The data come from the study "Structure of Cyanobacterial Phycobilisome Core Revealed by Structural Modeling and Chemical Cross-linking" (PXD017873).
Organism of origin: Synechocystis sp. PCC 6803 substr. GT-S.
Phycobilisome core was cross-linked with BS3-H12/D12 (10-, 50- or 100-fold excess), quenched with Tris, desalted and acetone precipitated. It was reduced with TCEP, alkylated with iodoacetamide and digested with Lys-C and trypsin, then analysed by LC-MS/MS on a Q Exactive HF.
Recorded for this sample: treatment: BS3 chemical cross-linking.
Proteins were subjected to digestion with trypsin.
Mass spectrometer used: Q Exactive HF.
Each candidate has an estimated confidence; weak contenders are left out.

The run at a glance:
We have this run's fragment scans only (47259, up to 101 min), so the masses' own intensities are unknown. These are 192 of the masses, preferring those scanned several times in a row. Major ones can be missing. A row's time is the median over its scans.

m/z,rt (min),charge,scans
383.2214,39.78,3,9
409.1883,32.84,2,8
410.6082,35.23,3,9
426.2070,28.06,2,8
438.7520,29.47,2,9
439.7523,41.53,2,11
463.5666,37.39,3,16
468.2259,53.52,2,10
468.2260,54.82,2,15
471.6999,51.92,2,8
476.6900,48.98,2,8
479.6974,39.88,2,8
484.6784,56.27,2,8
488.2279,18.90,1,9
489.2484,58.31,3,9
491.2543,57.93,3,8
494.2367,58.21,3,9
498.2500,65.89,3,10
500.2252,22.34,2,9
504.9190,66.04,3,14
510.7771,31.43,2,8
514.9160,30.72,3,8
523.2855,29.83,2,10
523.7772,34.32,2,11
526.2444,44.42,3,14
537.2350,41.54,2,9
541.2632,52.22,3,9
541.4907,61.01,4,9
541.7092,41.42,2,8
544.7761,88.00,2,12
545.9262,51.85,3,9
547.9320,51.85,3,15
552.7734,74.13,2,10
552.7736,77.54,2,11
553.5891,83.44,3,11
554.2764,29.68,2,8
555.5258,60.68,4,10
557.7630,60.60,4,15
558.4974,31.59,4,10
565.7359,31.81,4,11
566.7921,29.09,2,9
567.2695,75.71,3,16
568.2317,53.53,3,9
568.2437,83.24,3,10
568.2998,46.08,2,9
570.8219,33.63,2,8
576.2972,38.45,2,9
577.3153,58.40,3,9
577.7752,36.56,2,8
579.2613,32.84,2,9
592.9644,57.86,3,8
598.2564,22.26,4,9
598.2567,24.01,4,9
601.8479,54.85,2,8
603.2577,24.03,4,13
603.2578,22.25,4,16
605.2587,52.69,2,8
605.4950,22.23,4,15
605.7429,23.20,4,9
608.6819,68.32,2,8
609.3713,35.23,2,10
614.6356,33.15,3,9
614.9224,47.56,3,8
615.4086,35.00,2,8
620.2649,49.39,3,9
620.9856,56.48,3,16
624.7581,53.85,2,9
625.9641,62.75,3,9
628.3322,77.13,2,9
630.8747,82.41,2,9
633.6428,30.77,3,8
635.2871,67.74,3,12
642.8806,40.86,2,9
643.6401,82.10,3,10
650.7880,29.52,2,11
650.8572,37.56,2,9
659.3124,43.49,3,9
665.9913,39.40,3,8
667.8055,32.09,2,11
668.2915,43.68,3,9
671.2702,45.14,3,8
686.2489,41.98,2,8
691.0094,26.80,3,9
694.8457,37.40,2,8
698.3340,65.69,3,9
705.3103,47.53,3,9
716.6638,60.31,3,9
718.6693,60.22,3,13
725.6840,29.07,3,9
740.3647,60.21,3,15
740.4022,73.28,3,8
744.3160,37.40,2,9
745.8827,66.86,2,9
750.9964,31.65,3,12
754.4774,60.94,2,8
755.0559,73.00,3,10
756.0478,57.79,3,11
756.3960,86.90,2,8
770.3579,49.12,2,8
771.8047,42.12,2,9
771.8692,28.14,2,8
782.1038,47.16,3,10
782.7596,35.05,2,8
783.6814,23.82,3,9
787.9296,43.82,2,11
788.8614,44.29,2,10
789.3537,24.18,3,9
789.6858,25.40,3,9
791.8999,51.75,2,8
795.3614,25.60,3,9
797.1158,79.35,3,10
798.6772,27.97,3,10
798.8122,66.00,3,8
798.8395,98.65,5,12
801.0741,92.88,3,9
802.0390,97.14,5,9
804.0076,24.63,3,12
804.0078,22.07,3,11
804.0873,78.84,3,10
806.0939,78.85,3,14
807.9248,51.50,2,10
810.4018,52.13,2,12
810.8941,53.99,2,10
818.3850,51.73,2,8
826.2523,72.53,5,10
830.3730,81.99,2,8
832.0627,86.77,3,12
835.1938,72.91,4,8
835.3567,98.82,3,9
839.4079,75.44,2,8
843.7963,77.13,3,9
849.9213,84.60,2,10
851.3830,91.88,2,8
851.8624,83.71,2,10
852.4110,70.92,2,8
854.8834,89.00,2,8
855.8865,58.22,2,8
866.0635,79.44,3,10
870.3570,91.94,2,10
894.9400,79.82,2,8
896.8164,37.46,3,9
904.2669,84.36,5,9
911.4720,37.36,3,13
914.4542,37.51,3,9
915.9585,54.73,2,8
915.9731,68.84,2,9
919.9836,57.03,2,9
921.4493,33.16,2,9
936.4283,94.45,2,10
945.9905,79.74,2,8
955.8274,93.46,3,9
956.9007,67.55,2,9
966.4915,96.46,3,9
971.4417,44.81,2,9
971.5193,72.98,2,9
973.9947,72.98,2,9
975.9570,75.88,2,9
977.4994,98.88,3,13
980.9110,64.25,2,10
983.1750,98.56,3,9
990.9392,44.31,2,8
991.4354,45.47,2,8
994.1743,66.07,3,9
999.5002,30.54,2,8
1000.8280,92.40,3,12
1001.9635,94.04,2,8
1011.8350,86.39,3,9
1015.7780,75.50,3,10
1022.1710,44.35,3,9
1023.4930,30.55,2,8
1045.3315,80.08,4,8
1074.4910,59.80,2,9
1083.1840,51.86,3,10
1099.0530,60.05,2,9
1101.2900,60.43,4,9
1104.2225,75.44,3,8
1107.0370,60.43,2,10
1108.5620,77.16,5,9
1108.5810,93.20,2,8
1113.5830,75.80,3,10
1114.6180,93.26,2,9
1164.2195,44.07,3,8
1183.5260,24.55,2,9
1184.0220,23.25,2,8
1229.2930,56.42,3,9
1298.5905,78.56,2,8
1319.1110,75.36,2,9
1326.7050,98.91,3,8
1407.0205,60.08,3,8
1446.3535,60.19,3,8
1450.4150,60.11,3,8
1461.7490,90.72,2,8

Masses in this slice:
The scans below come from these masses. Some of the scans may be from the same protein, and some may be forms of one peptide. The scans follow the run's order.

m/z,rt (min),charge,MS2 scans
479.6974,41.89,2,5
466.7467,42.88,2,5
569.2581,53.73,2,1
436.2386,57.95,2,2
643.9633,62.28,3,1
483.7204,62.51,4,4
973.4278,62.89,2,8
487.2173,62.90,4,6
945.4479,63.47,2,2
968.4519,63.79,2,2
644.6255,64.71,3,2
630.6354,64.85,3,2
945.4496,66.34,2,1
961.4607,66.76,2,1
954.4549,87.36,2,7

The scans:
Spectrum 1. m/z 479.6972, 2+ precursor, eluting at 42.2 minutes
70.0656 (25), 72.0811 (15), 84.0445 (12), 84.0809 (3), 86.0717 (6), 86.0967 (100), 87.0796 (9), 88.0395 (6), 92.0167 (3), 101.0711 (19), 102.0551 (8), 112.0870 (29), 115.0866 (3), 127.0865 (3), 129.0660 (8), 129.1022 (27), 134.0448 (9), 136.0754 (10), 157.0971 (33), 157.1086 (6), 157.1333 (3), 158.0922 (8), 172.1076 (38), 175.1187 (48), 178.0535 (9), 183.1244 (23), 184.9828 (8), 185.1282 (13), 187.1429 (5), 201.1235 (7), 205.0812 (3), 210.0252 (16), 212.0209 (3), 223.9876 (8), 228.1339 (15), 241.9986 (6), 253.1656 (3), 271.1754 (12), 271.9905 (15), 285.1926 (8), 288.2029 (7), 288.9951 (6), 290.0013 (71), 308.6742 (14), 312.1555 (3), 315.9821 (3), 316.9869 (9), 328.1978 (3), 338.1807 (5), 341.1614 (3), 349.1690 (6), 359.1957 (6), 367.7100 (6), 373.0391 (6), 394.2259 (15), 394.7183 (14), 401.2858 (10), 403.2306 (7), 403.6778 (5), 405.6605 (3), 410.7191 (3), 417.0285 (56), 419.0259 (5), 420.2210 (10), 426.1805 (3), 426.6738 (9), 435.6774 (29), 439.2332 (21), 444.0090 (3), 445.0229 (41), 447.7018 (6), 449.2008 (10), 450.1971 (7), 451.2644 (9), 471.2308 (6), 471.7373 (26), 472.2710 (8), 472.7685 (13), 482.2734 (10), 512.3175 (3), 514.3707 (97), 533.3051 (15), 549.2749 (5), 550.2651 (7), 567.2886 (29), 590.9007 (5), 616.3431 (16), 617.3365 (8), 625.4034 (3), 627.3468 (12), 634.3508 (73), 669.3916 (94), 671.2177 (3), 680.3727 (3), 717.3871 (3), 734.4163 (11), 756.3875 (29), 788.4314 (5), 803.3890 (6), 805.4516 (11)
Matched peaks:
immonium E-H2O: 84.0445
immonium L/I: 86.0967
immonium E: 102.0551
immonium R-NH3: 112.0870
y1-H2O: 157.1086
y1-NH3: 158.0922
y1: 175.1187
y2-NH3: 271.1754
y2: 288.2029
b2: 315.9821
y3: 401.2858
a3: 417.0285
b3: 445.0229
y4: 514.3707
y5-H2O: 625.4034
Candidate sequences:
1) DM[Oxidation]EIILR + an iron(III) ion in place of three protons (+52.911 Da) (site open) [0.90]
From: C-phycocyanin beta subunit (cpcB, Q54714)

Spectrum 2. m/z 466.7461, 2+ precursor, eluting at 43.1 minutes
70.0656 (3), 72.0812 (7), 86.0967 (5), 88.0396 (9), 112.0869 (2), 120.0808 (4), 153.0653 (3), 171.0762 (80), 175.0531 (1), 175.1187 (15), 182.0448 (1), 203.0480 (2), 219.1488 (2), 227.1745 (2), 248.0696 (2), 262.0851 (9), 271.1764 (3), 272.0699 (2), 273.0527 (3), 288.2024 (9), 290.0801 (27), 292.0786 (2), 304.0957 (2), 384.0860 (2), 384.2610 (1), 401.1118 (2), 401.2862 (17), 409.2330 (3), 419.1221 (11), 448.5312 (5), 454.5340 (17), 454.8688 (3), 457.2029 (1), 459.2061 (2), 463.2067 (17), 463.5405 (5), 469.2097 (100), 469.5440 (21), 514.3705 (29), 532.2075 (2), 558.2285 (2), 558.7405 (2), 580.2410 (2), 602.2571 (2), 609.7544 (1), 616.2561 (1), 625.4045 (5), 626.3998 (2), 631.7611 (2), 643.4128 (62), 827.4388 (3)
Matched peaks: -
Candidate sequences: no peptide assigned

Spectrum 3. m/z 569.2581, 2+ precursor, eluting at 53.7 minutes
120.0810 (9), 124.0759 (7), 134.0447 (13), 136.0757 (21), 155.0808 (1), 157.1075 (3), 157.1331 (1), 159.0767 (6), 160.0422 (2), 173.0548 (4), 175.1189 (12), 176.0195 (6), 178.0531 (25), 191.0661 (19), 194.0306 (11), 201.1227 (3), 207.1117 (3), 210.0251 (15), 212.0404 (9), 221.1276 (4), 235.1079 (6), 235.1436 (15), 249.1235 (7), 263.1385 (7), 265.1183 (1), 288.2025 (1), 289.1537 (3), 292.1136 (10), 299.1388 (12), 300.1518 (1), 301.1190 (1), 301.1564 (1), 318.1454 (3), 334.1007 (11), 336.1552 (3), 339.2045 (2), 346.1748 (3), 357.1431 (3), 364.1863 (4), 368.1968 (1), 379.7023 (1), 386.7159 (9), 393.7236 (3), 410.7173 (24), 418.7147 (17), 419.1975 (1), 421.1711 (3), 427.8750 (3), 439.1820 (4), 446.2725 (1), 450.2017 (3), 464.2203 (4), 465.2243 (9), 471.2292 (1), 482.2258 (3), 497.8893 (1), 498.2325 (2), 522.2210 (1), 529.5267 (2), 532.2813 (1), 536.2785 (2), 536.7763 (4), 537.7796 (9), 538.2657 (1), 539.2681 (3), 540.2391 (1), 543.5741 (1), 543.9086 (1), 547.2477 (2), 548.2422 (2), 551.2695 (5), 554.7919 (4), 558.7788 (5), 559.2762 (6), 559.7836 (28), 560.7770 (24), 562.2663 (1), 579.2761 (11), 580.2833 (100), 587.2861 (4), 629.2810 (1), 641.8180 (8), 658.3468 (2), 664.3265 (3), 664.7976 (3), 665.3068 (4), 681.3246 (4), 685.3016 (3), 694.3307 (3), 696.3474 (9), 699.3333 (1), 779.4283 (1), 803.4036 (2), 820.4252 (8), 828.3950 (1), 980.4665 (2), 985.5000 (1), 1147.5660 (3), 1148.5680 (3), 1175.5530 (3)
Matched peaks:
immonium F: 120.0810
y1: 134.0447
immonium Y: 136.0757
y2-H2O: 173.0548
y2: 191.0661
a2: 235.1436
b2: 263.1385
y3: 292.1136
internal TYA-H2O: 318.1454
internal TYA: 336.1552
b3-H2O: 346.1748
b3: 364.1863
y4-H2O: 421.1711
y4: 439.1820
y5-H2O: 522.2210
b6-H2O: 681.3246
b6: 699.3333
b7-H2O: 828.3950
Candidate sequences:
1) YVTYATFTGD [0.95]
From: C-phycocyanin beta subunit (cpcB, Q54714)

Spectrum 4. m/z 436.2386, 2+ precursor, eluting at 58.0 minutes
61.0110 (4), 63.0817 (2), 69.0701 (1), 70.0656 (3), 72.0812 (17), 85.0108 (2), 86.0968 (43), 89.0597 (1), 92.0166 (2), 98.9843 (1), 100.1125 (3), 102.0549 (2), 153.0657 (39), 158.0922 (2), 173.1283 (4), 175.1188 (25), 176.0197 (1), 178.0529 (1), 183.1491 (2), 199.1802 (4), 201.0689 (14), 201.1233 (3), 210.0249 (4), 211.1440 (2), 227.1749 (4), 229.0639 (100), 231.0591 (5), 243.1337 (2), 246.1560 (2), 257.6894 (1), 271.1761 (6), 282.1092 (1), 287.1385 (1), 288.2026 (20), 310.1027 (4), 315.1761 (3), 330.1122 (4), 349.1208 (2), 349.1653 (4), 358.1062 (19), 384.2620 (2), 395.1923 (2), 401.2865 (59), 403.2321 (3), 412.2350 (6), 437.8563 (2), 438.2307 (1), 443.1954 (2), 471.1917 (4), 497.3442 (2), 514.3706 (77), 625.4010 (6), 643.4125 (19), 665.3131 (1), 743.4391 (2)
Against scan 1, the neutral mass is about 86.92 Da lighter. The peaks in common include that scan's y1, y2, y3 and y4. Shifted by that mass: scan 1's b2 to 229.0639, b3 to 358.1062.
Matched peaks:
immonium L/I: 86.0968
immonium E: 102.0549
y1-NH3: 158.0922
y1: 175.1188
internal II-CO: 199.1802
a2: 201.0689
internal II: 227.1749
b2: 229.0639
internal EI: 243.1337
y4++: 257.6894
y2-NH3: 271.1761
y2: 288.2026
a3: 330.1122
b3: 358.1062
y3-NH3: 384.2620
y3: 401.2865
a4: 443.1954
b4: 471.1917
y4-NH3: 497.3442
y4: 514.3706
y5-H2O: 625.4010
y5: 643.4125
Candidate sequences:
1) D[Dehydrated]MEIILR [0.90]
From: C-phycocyanin beta subunit (cpcB, Q54714)

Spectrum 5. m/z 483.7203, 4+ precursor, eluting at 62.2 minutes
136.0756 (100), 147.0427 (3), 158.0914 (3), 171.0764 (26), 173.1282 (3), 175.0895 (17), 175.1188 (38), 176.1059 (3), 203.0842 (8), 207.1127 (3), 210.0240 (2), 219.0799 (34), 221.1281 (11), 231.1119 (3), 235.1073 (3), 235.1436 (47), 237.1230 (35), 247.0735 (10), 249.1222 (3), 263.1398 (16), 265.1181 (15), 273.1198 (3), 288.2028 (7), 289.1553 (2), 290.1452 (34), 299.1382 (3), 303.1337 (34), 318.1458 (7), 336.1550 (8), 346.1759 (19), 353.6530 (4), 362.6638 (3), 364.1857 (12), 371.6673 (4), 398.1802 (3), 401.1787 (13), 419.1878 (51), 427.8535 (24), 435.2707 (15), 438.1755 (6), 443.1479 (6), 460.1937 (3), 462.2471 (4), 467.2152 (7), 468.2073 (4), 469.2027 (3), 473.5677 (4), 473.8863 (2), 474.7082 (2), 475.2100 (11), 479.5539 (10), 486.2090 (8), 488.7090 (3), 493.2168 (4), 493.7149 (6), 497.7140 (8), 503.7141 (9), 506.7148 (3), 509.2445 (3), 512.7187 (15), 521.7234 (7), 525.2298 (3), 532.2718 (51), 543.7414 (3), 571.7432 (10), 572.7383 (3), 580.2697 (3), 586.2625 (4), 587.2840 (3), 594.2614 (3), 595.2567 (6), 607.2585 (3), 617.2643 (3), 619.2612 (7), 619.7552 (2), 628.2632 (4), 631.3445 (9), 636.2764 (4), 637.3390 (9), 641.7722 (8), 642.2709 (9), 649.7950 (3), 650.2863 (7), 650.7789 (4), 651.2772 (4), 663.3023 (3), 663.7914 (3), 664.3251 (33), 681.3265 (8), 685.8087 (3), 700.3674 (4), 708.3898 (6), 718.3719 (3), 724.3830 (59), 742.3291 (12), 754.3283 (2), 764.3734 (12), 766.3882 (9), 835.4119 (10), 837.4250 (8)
Matched peaks:
immonium Y: 136.0756
y1-NH3: 158.0914
y1: 175.1188
a2: 235.1436
b2: 263.1398
y2-NH3: 273.1198
y2: 290.1452
internal TYA-H2O: 318.1458
internal TYA: 336.1550
b3-H2O: 346.1759
b3: 364.1857
y3-H2O: 401.1787
y3: 419.1878
y4: 532.2718
b5-H2O: 580.2697
y11++: 617.2643
y5: 631.3445
b6-H2O: 681.3265
y6-H2O: 700.3674
y6: 718.3719
Candidate sequences:
1) YVTYATFTGDASVLEDR plus an aluminium ion in place of three protons (+23.958 Da), site not determined [0.90]
From: C-phycocyanin beta subunit (cpcB, Q54714)

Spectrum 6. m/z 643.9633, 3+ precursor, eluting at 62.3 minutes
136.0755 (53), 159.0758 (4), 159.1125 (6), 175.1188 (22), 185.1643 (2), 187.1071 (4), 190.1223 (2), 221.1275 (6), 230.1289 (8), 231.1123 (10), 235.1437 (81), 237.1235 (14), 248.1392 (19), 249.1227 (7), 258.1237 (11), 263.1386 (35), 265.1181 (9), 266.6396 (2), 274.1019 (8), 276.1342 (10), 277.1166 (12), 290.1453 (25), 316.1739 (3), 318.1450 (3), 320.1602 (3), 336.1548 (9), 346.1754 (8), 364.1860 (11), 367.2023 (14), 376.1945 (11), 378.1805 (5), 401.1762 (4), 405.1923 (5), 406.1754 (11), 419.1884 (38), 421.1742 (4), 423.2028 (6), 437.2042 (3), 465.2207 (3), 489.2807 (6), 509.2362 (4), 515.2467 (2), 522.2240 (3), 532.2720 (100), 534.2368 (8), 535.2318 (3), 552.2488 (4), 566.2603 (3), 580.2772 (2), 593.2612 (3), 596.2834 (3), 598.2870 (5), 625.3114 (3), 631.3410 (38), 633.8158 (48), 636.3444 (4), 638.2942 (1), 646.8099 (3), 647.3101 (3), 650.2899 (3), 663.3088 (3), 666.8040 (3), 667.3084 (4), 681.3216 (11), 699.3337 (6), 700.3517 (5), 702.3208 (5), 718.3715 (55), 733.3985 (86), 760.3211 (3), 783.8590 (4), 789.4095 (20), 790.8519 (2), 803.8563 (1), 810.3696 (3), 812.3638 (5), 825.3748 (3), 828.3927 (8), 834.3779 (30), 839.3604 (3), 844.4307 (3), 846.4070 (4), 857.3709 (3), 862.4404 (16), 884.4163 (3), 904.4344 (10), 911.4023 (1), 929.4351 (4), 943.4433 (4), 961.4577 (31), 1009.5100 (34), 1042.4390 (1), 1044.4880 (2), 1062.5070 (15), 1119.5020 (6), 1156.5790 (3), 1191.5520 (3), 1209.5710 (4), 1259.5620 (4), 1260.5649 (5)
Matched peaks: -
Candidate sequences: no confident match

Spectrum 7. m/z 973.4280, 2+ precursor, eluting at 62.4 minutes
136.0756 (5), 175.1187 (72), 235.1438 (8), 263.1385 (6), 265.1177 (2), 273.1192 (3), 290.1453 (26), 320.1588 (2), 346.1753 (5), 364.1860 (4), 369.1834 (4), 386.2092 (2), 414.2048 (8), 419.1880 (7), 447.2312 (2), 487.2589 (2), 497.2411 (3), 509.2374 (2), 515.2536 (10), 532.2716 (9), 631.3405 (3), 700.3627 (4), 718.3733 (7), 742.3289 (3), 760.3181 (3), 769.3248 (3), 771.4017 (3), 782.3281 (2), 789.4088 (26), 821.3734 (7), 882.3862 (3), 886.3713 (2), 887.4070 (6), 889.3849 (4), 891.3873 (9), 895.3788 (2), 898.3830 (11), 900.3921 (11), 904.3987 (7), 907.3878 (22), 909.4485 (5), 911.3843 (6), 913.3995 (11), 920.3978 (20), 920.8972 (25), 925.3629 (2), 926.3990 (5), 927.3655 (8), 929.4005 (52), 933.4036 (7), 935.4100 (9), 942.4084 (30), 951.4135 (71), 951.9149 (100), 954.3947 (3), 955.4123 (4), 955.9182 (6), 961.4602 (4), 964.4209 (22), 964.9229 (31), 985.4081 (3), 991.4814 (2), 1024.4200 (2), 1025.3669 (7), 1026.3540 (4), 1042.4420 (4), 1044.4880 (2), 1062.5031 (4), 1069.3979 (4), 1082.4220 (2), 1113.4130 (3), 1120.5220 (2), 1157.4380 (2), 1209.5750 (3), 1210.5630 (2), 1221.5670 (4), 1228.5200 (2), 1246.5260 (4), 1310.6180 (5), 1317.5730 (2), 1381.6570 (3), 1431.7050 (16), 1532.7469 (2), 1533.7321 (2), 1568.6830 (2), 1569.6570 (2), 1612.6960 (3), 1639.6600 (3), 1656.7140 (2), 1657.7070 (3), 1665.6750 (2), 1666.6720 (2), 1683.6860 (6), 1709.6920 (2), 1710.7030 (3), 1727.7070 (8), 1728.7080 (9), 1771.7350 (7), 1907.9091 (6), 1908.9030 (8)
Matched peaks: -
Candidate sequences: unknown

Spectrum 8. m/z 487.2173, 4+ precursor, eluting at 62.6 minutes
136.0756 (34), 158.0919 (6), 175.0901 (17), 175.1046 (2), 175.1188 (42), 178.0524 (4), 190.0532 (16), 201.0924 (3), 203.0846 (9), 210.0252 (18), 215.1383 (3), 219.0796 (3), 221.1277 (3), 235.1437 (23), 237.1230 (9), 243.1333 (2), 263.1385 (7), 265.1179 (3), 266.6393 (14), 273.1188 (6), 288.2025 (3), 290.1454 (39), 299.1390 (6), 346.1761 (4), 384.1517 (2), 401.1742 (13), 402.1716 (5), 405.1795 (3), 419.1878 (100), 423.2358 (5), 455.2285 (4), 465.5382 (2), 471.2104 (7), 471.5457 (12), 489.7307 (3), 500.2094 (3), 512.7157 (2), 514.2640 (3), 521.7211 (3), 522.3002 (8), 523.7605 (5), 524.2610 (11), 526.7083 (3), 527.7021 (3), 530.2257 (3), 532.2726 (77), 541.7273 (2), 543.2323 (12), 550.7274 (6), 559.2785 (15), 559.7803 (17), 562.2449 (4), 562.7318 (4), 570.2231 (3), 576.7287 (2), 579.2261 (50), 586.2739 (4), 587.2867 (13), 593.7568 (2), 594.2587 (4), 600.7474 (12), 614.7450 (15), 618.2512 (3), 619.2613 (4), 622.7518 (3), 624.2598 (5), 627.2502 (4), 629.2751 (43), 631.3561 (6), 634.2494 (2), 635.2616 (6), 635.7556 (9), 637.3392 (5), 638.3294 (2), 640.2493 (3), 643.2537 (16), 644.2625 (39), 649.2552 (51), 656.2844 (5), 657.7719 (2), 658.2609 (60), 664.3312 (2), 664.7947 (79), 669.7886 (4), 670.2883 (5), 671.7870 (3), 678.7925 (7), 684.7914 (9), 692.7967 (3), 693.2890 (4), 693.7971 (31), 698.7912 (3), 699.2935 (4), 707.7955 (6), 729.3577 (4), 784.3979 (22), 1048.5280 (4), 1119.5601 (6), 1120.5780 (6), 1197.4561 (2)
Compared with scan 5, the neutral mass is about 13.99 Da heavier. The peaks in common include scan 5's b2, y1, y2, y3 and y4. Moved by the same mass, divided by the ion's charge: that scan's y11++ to 624.2598.
Matched peaks:
immonium Y: 136.0756
y1-NH3: 158.0919
y1: 175.1188
y3-H2O++: 201.0924
a2: 235.1437
b2: 263.1385
y4++: 266.6393
y2-NH3: 273.1188
y2: 290.1454
b3-H2O: 346.1761
y3-H2O: 401.1742
y3: 419.1878
y9++: 500.2094
y4-H2O: 514.2640
y4: 532.2726
y10-H2O++: 541.7273
y10++: 550.7274
y11++: 624.2598
Candidate sequences:
1) YVTYATFTGDASVLEDR, carrying a calcium ion in place of two protons (+37.947 Da) at an undetermined site [0.90]
From: C-phycocyanin beta subunit (cpcB, Q54714)

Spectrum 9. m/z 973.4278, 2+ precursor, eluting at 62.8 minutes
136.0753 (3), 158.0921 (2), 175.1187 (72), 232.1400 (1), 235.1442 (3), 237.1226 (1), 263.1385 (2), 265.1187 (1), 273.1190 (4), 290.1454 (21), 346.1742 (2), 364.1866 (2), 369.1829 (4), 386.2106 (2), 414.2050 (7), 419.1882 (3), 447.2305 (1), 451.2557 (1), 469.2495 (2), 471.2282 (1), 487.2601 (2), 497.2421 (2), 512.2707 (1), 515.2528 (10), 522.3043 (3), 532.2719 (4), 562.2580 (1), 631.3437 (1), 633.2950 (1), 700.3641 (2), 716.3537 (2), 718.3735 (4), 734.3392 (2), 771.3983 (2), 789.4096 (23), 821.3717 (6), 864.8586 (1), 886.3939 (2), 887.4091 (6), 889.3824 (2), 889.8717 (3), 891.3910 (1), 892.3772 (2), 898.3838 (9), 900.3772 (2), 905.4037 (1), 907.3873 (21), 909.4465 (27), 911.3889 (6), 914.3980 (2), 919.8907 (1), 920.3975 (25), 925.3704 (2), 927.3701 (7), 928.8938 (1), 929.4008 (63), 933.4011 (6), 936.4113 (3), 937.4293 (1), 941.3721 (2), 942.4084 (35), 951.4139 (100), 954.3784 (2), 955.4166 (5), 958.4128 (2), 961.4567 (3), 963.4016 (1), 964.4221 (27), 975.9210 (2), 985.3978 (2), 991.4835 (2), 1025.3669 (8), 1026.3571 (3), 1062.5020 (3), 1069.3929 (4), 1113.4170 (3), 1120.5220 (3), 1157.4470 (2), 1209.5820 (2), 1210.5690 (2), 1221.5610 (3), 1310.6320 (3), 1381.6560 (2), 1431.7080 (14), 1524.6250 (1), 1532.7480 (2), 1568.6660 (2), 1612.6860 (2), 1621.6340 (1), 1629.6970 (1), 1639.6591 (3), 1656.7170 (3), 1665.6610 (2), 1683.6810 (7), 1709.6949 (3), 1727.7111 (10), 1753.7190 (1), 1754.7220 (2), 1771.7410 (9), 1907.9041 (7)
Same neutral mass and time as scan 8, whose b2, y2, y3 and y4 are here too. So it is probably the same peptide, although on its own this scan gives no match.
Matched peaks: -
Candidate sequences: no reliable match

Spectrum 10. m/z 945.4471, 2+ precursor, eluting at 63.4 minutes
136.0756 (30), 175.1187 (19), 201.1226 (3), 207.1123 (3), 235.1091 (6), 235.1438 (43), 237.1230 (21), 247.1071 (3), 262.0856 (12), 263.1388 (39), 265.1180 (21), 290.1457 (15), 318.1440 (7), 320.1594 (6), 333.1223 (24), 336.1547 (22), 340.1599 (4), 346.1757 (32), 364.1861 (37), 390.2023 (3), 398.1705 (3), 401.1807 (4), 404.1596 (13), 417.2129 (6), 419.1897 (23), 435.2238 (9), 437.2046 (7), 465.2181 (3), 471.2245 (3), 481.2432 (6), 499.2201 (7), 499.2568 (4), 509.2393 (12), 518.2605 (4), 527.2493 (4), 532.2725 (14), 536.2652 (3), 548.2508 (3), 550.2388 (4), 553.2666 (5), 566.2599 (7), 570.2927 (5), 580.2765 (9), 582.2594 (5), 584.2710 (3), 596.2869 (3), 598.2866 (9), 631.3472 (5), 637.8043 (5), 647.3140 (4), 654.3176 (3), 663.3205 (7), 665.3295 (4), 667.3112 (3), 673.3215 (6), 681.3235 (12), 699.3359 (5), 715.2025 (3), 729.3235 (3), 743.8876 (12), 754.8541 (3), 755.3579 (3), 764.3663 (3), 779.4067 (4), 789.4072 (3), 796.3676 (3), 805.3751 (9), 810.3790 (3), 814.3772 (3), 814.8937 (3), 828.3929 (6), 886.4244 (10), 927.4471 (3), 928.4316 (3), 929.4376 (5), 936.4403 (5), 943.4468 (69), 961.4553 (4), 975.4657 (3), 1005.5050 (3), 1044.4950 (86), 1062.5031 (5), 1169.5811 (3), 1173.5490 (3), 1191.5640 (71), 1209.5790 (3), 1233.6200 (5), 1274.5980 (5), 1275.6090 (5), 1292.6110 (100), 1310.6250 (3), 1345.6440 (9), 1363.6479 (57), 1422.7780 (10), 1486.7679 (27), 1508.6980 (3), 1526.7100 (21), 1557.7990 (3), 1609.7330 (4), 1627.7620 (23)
Against scan 5, the neutral mass is about 41.97 Da lighter. Shared peaks include scan 5's b2, b3, y1, y2, y3 and y4. Moved by the same mass, divided by the ion's charge: scan 5's y11++ to 596.2869.
Matched peaks:
immonium Y: 136.0756
y1: 175.1187
internal VT: 201.1226
internal YA-CO: 207.1123
internal YA: 235.1091
a2: 235.1438
internal TY-CO: 237.1230
internal TY-H2O: 247.1071
b2: 263.1388
internal TY: 265.1180
y2: 290.1457
internal TYA-H2O: 318.1440
internal ATF: 320.1594
internal TYA: 336.1547
b3-H2O: 346.1757
b3: 364.1861
y3-H2O: 401.1807
y3: 419.1897
internal VTYA: 435.2238
internal TYAT: 437.2046
a4: 499.2568
b4-H2O: 509.2393
b4: 527.2493
y4: 532.2725
a5: 570.2927
b5-H2O: 580.2765
y11++: 596.2869
b5: 598.2866
y12-H2O++: 637.8043
y13-H2O++: 673.3215
b6-H2O: 681.3235
b6: 699.3359
y14-H2O++: 754.8541
y14-H2O++ M+1: 755.3579
y7: 789.4072
y15-H2O++: 805.3751
y15++: 814.3772
b7-H2O: 828.3929
y8: 886.4244
b8-H2O: 929.4376
parent-H2O++: 936.4403
y9: 943.4468
y10: 1044.4950
y11-H2O: 1173.5490
y11: 1191.5640
y12-H2O: 1274.5980
y12-H2O M+1: 1275.6090
y12: 1292.6110
y13-H2O: 1345.6440
y13: 1363.6479
y14-H2O: 1508.6980
y14: 1526.7100
y15: 1627.7620
Candidate sequences:
1) YVTYATFTGD[Dehydrated]ASVLEDR [0.85]
From: C-phycocyanin beta subunit (cpcB, Q54714)

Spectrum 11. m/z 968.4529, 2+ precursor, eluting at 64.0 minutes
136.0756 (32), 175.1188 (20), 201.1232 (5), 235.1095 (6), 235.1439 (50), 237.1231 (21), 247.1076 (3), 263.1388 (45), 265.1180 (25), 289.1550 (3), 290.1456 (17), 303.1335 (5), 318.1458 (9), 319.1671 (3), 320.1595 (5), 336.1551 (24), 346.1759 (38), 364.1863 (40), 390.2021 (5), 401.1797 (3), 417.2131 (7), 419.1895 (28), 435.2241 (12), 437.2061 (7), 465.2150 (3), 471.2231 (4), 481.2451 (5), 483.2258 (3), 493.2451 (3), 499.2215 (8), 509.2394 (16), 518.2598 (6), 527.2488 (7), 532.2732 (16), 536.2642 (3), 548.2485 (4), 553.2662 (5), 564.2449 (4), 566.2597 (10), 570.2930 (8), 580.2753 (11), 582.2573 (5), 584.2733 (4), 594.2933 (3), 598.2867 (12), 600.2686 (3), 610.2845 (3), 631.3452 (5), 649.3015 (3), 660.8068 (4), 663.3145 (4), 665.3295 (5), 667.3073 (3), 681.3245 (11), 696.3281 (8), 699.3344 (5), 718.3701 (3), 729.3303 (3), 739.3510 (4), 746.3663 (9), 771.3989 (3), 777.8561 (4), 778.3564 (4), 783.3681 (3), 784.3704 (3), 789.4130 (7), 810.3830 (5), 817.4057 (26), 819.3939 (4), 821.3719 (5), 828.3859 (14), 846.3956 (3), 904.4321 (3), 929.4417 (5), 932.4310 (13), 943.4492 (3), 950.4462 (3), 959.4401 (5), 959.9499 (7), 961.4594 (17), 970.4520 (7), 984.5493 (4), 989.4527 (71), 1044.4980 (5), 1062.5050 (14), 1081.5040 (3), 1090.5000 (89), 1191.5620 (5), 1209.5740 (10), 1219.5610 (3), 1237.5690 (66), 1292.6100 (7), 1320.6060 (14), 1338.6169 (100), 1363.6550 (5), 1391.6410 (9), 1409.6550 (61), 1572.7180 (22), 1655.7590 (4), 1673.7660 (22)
Relative to scan 5, this peptide measures about 4.04 Da heavier. Recurring here: that scan's b2, b3, y1, y2, y3, y4 and y5.
Matched peaks:
immonium Y: 136.0756
y1: 175.1188
internal VT: 201.1232
internal YA: 235.1095
a2: 235.1439
internal TY-CO: 237.1231
internal TY-H2O: 247.1076
b2: 263.1388
internal TY: 265.1180
y2: 290.1456
internal TYA-H2O: 318.1458
internal ATF: 320.1595
internal TYA: 336.1551
b3-H2O: 346.1759
b3: 364.1863
y3-H2O: 401.1797
y3: 419.1895
internal VTYA: 435.2241
internal TYAT: 437.2061
internal YATF: 483.2258
b4-H2O: 509.2394
b4: 527.2488
y4: 532.2732
a5: 570.2930
b5-H2O: 580.2753
b5: 598.2867
y11-H2O++: 610.2845
y5: 631.3452
y12-H2O++: 660.8068
b6-H2O: 681.3245
y13-H2O++: 696.3281
b6: 699.3344
y6: 746.3663
y14-H2O++: 777.8561
y14-H2O++ M+1: 778.3564
y7: 817.4057
b7-H2O: 828.3859
b7: 846.3956
b8-H2O: 929.4417
y8: 932.4310
parent-H2O++: 959.4401
parent-H2O++ M+1: 959.9499
y9: 989.4527
y10: 1090.5000
y11-H2O: 1219.5610
y11: 1237.5690
y12-H2O: 1320.6060
y12: 1338.6169
y13-H2O: 1391.6410
y13: 1409.6550
y14: 1572.7180
y15-H2O: 1655.7590
y15: 1673.7660
Candidate sequences:
1) YVTYATFTGDAS[Formyl]VLEDR [0.90]
From: C-phycocyanin beta subunit (cpcB, Q54714)

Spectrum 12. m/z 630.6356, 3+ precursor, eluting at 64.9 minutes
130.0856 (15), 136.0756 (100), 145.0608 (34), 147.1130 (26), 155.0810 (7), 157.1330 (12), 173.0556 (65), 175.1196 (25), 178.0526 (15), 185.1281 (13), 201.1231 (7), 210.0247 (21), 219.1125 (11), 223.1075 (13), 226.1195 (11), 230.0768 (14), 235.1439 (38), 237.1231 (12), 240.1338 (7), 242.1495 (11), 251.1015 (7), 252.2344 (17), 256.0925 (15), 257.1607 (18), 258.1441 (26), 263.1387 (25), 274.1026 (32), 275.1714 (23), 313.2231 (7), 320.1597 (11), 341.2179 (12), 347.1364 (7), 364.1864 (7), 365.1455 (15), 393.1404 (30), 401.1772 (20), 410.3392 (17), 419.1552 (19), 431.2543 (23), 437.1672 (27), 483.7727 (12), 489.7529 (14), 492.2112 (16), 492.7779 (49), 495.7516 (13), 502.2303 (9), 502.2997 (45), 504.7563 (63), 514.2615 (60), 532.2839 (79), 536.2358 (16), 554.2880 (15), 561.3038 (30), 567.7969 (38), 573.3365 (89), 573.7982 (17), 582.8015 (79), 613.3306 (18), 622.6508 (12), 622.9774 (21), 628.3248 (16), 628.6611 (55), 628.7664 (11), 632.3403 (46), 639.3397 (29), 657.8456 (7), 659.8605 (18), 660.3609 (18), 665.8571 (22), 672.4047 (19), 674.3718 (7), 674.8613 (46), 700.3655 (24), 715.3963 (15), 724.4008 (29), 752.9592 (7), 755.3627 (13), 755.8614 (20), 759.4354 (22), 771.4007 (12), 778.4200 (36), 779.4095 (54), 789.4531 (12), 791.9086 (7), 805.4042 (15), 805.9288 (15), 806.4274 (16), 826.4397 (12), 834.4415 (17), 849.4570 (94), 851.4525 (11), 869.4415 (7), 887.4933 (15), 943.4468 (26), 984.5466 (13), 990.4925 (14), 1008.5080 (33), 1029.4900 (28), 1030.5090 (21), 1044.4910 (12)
The same neutral mass as scan 10, in a different charge state, but 2 min later. A modification may sit on another residue here, which would move the fragments between the two sites. Recurring here: that scan's b2, b3, y1, y9 and y10.
Matched peaks:
immonium Y: 136.0756
y1: 175.1196
a2: 235.1439
b2: 263.1387
b3: 364.1864
y3: 401.1772
y4: 514.2615
y5: 613.3306
y6: 700.3655
y7: 771.4007
y9: 943.4468
y10: 1044.4910
Candidate sequences:
1) YVTYATFTGDASVLED[Dehydrated]R [0.60]
2) YVTYATFTGDASVLE[Dehydrated]DR [0.15]
The fragments leave the site open.
From: C-phycocyanin beta subunit (cpcB, Q54714), if the peptide is right

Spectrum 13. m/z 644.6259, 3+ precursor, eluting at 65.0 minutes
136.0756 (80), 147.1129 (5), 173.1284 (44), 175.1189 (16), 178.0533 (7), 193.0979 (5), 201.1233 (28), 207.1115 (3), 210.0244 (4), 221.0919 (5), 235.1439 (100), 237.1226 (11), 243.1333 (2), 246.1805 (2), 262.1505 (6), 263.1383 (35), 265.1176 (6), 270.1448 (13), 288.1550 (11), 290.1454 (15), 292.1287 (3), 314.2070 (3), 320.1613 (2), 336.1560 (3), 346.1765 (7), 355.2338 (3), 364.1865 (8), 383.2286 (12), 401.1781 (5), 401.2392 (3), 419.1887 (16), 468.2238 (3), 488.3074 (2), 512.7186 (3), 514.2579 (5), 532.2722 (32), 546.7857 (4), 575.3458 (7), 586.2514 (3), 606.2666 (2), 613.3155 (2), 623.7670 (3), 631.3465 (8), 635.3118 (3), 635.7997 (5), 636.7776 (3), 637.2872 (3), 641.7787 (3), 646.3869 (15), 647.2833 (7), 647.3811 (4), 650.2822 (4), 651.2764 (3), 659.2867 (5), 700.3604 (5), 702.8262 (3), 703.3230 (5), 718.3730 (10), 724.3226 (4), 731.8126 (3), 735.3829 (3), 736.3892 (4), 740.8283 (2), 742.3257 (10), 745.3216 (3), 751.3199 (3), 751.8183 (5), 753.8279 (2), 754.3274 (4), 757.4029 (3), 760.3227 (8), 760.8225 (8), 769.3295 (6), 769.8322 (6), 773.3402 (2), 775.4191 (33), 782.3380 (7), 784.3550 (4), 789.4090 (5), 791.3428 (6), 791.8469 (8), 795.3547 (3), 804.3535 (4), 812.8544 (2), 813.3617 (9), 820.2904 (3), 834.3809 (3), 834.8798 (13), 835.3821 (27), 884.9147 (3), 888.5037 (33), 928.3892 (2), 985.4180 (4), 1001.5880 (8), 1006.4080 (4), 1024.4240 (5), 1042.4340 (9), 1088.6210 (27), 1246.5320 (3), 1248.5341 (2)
Same neutral mass as scan 5, at another charge, but 3 min later. Shared peaks include that scan's b2, b3, y1, y2, y3, y4, y5 and y6.
Matched peaks:
immonium Y: 136.0756
internal VT-CO: 173.1284
y1: 175.1189
internal VT: 201.1233
a2: 235.1439
internal TY-CO: 237.1226
internal LE: 243.1333
b2: 263.1383
internal TY: 265.1176
y2: 290.1454
internal ATF: 320.1613
internal TYA: 336.1560
b3-H2O: 346.1765
b3: 364.1865
y3-H2O: 401.1781
y3: 419.1887
y4-H2O: 514.2579
y4: 532.2722
y5: 631.3465
y12-NH3++: 659.2867
y6-H2O: 700.3604
y6: 718.3730
y7: 789.4090
y8: 928.3892
y9: 985.4180
Candidate sequences:
1) YVTYATFTGDASVLEDR + an aluminium ion in place of three protons (+23.958 Da) (site open) [0.90]
From: C-phycocyanin beta subunit (cpcB, Q54714)

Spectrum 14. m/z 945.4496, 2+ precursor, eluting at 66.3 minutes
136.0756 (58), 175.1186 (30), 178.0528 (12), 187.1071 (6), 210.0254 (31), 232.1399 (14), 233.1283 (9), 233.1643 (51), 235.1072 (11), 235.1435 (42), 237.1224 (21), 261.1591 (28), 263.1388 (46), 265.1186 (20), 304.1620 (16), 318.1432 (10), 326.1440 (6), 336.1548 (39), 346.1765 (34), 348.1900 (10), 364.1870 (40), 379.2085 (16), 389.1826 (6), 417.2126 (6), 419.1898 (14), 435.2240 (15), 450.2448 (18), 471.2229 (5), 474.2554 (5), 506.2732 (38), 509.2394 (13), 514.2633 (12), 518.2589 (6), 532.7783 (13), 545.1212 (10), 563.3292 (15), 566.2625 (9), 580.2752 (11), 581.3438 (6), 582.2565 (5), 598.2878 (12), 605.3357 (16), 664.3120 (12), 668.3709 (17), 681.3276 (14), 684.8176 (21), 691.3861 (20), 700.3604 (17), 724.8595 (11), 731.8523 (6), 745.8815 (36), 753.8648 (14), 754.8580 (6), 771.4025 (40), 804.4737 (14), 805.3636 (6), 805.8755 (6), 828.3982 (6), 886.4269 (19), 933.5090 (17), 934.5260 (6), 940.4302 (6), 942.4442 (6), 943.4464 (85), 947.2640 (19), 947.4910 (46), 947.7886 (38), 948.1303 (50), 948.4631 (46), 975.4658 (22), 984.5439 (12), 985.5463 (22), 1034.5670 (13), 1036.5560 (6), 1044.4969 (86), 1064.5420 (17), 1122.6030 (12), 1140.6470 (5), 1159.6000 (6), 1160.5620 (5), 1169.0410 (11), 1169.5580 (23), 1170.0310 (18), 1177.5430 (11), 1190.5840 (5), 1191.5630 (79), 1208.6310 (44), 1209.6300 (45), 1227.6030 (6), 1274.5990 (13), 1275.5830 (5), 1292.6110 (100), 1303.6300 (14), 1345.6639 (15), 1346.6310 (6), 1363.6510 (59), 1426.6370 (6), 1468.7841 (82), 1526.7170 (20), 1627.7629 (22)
Matched peaks:
immonium Y: 136.0756
y1: 175.1186
internal SV: 187.1071
internal YA: 235.1072
a2: 235.1435
internal TY-CO: 237.1224
b2: 263.1388
internal TY: 265.1186
internal TYA-H2O: 318.1432
internal TYA: 336.1548
b3-H2O: 346.1765
b3: 364.1870
internal VTYA: 435.2240
b4-H2O: 509.2394
y4: 514.2633
b5-H2O: 580.2752
b5: 598.2878
b6-H2O: 681.3276
y6: 700.3604
y14-H2O++: 754.8580
y7: 771.4025
y15-NH3++: 805.8755
b7-H2O: 828.3982
y8: 886.4269
y9: 943.4464
y10: 1044.4969
y11: 1191.5630
y12-H2O: 1274.5990
y12-NH3: 1275.5830
y12: 1292.6110
y13-NH3: 1346.6310
y13: 1363.6510
y14: 1526.7170
y15: 1627.7629
Candidate sequences:
1) YVTYATFTGDASVLED[Dehydrated]R [0.40]
2) YVTYATFTGDAS[Dehydrated]VLEDR [0.30]
3) YVTYATFTGDASVLE[Dehydrated]DR [0.10]
The fragments leave the site open.
From: C-phycocyanin beta subunit (cpcB, Q54714), if the peptide is right

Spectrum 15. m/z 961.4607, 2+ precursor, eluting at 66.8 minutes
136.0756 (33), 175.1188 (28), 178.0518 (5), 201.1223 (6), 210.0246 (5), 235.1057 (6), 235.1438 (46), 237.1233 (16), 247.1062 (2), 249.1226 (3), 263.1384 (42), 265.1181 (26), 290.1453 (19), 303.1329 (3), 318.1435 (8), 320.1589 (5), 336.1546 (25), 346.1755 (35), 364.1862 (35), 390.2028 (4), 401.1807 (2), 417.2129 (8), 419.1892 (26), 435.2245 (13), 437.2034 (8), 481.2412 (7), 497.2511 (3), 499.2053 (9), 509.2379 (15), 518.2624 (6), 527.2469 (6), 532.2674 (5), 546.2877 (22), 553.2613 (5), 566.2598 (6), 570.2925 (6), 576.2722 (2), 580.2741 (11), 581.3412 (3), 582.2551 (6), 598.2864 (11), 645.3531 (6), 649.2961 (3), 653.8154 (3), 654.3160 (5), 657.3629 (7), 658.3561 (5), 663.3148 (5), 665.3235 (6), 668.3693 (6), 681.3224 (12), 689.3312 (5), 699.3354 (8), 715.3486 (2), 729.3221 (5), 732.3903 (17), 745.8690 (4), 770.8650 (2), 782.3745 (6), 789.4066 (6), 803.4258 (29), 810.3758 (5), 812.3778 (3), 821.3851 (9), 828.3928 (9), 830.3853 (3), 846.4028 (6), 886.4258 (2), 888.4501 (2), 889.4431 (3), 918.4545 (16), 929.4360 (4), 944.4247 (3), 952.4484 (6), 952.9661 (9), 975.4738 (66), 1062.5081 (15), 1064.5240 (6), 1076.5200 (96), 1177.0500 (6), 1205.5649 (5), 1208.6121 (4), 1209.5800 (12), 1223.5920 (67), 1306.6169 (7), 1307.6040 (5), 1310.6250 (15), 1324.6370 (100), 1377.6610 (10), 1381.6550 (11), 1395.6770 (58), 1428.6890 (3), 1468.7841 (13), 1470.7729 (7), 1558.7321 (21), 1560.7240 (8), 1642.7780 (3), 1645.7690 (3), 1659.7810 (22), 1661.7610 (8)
Matched peaks: -
Candidate sequences: unidentified

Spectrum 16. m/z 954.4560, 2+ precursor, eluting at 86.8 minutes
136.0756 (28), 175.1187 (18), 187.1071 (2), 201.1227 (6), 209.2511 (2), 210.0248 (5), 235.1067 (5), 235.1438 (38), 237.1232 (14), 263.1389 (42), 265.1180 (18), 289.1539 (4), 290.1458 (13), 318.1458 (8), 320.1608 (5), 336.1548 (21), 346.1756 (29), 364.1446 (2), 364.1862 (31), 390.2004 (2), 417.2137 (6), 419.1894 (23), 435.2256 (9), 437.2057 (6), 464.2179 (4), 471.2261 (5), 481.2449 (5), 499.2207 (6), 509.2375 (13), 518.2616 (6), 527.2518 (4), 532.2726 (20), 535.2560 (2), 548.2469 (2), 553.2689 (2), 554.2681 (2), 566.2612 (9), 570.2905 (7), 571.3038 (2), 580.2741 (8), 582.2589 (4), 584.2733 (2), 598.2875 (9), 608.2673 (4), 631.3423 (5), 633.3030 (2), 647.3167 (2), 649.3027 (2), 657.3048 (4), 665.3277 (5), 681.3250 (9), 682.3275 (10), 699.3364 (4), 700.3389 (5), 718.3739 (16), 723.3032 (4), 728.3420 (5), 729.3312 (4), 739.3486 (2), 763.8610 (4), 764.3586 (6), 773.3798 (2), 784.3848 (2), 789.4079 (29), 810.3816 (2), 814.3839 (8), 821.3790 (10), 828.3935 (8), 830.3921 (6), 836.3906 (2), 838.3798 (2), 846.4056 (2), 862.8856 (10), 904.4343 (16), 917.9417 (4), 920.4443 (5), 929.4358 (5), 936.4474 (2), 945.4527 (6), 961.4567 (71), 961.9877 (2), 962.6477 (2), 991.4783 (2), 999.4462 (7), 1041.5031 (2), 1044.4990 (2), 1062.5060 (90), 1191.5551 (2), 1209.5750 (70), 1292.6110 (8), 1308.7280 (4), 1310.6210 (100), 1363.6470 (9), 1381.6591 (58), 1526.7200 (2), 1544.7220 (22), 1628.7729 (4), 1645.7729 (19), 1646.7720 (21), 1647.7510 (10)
Relative to scan 10, the neutral mass is about 18.02 Da heavier. Recurring here: scan 10's b4, b5, b6, y1, y2, y3, y4 and y7. Moved by the same mass: that scan's y8 to 904.4343, y9 to 961.4567, y10 to 1062.5060, y11 to 1209.5750, y12 to 1310.6210.
Matched peaks:
immonium Y: 136.0756
y1: 175.1187
internal SV: 187.1071
internal VT: 201.1227
internal YA: 235.1067
a2: 235.1438
internal TY-CO: 237.1232
b2: 263.1389
internal TY: 265.1180
y2: 290.1458
internal TYA-H2O: 318.1458
internal ATF: 320.1608
internal TYA: 336.1548
b3-H2O: 346.1756
b3: 364.1862
y3: 419.1894
internal VTYA: 435.2256
internal TYAT: 437.2057
b4-H2O: 509.2375
b4: 527.2518
y4: 532.2726
a5: 570.2905
b5-H2O: 580.2741
b5: 598.2875
y5: 631.3423
b6-H2O: 681.3250
y13-H2O++: 682.3275
b6: 699.3364
y6: 718.3739
y14-H2O++: 763.8610
y14-NH3++: 764.3586
y7: 789.4079
y15-H2O++: 814.3839
b7-H2O: 828.3935
b7: 846.4056
y8: 904.4343
b8-H2O: 929.4358
parent-H2O++: 945.4527
y9: 961.4567
y10-H2O: 1044.4990
y10: 1062.5060
y11-H2O: 1191.5551
y11: 1209.5750
y12-H2O: 1292.6110
y12: 1310.6210
y13-H2O: 1363.6470
y13: 1381.6591
y14-H2O: 1526.7200
y14: 1544.7220
y15: 1645.7729
y15 M+1: 1646.7720
Candidate sequences:
1) YVTYATFTGDASVLEDR [0.99]
From: C-phycocyanin beta subunit (cpcB, Q54714)

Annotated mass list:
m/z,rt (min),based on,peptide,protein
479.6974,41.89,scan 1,"DM[Oxidation]EIILR, carrying an iron(III) ion in place of three protons (+52.911 Da) at an undetermined site",cpcB
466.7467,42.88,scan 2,not assigned,-
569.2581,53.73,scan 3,YVTYATFTGD,cpcB
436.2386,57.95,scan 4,D[Dehydrated]MEIILR,cpcB
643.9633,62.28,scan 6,not assigned,-
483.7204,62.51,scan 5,"YVTYATFTGDASVLEDR, carrying an aluminium ion in place of three protons (+23.958 Da) at an undetermined site",cpcB
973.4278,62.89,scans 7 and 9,not assigned,-
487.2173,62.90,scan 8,YVTYATFTGDASVLEDR with a calcium ion in place of two protons (+37.947 Da) (unlocalised),cpcB
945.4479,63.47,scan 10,YVTYATFTGD[Dehydrated]ASVLEDR,cpcB
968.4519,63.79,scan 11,YVTYATFTGDAS[Formyl]VLEDR,cpcB
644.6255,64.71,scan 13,"YVTYATFTGDASVLEDR plus an aluminium ion in place of three protons (+23.958 Da), site not determined",cpcB
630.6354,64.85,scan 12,YVTYATFTGDASVLED[Dehydrated]R (uncertain),"cpcB, if the peptide is right"
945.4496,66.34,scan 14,YVTYATFTGDASVLED[Dehydrated]R (only a guess),"cpcB, if the peptide is right"
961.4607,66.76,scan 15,not assigned,-
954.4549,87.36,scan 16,YVTYATFTGDASVLEDR,cpcB

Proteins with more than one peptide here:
- Scans 1, 3, 4, 5, 8, 10, 11, 13 and 16: 3 peptides of C-phycocyanin beta subunit (cpcB, Q54714). These scans cover residues 85-108 of its 172 residues. Scans 12 and 14 may belong here too.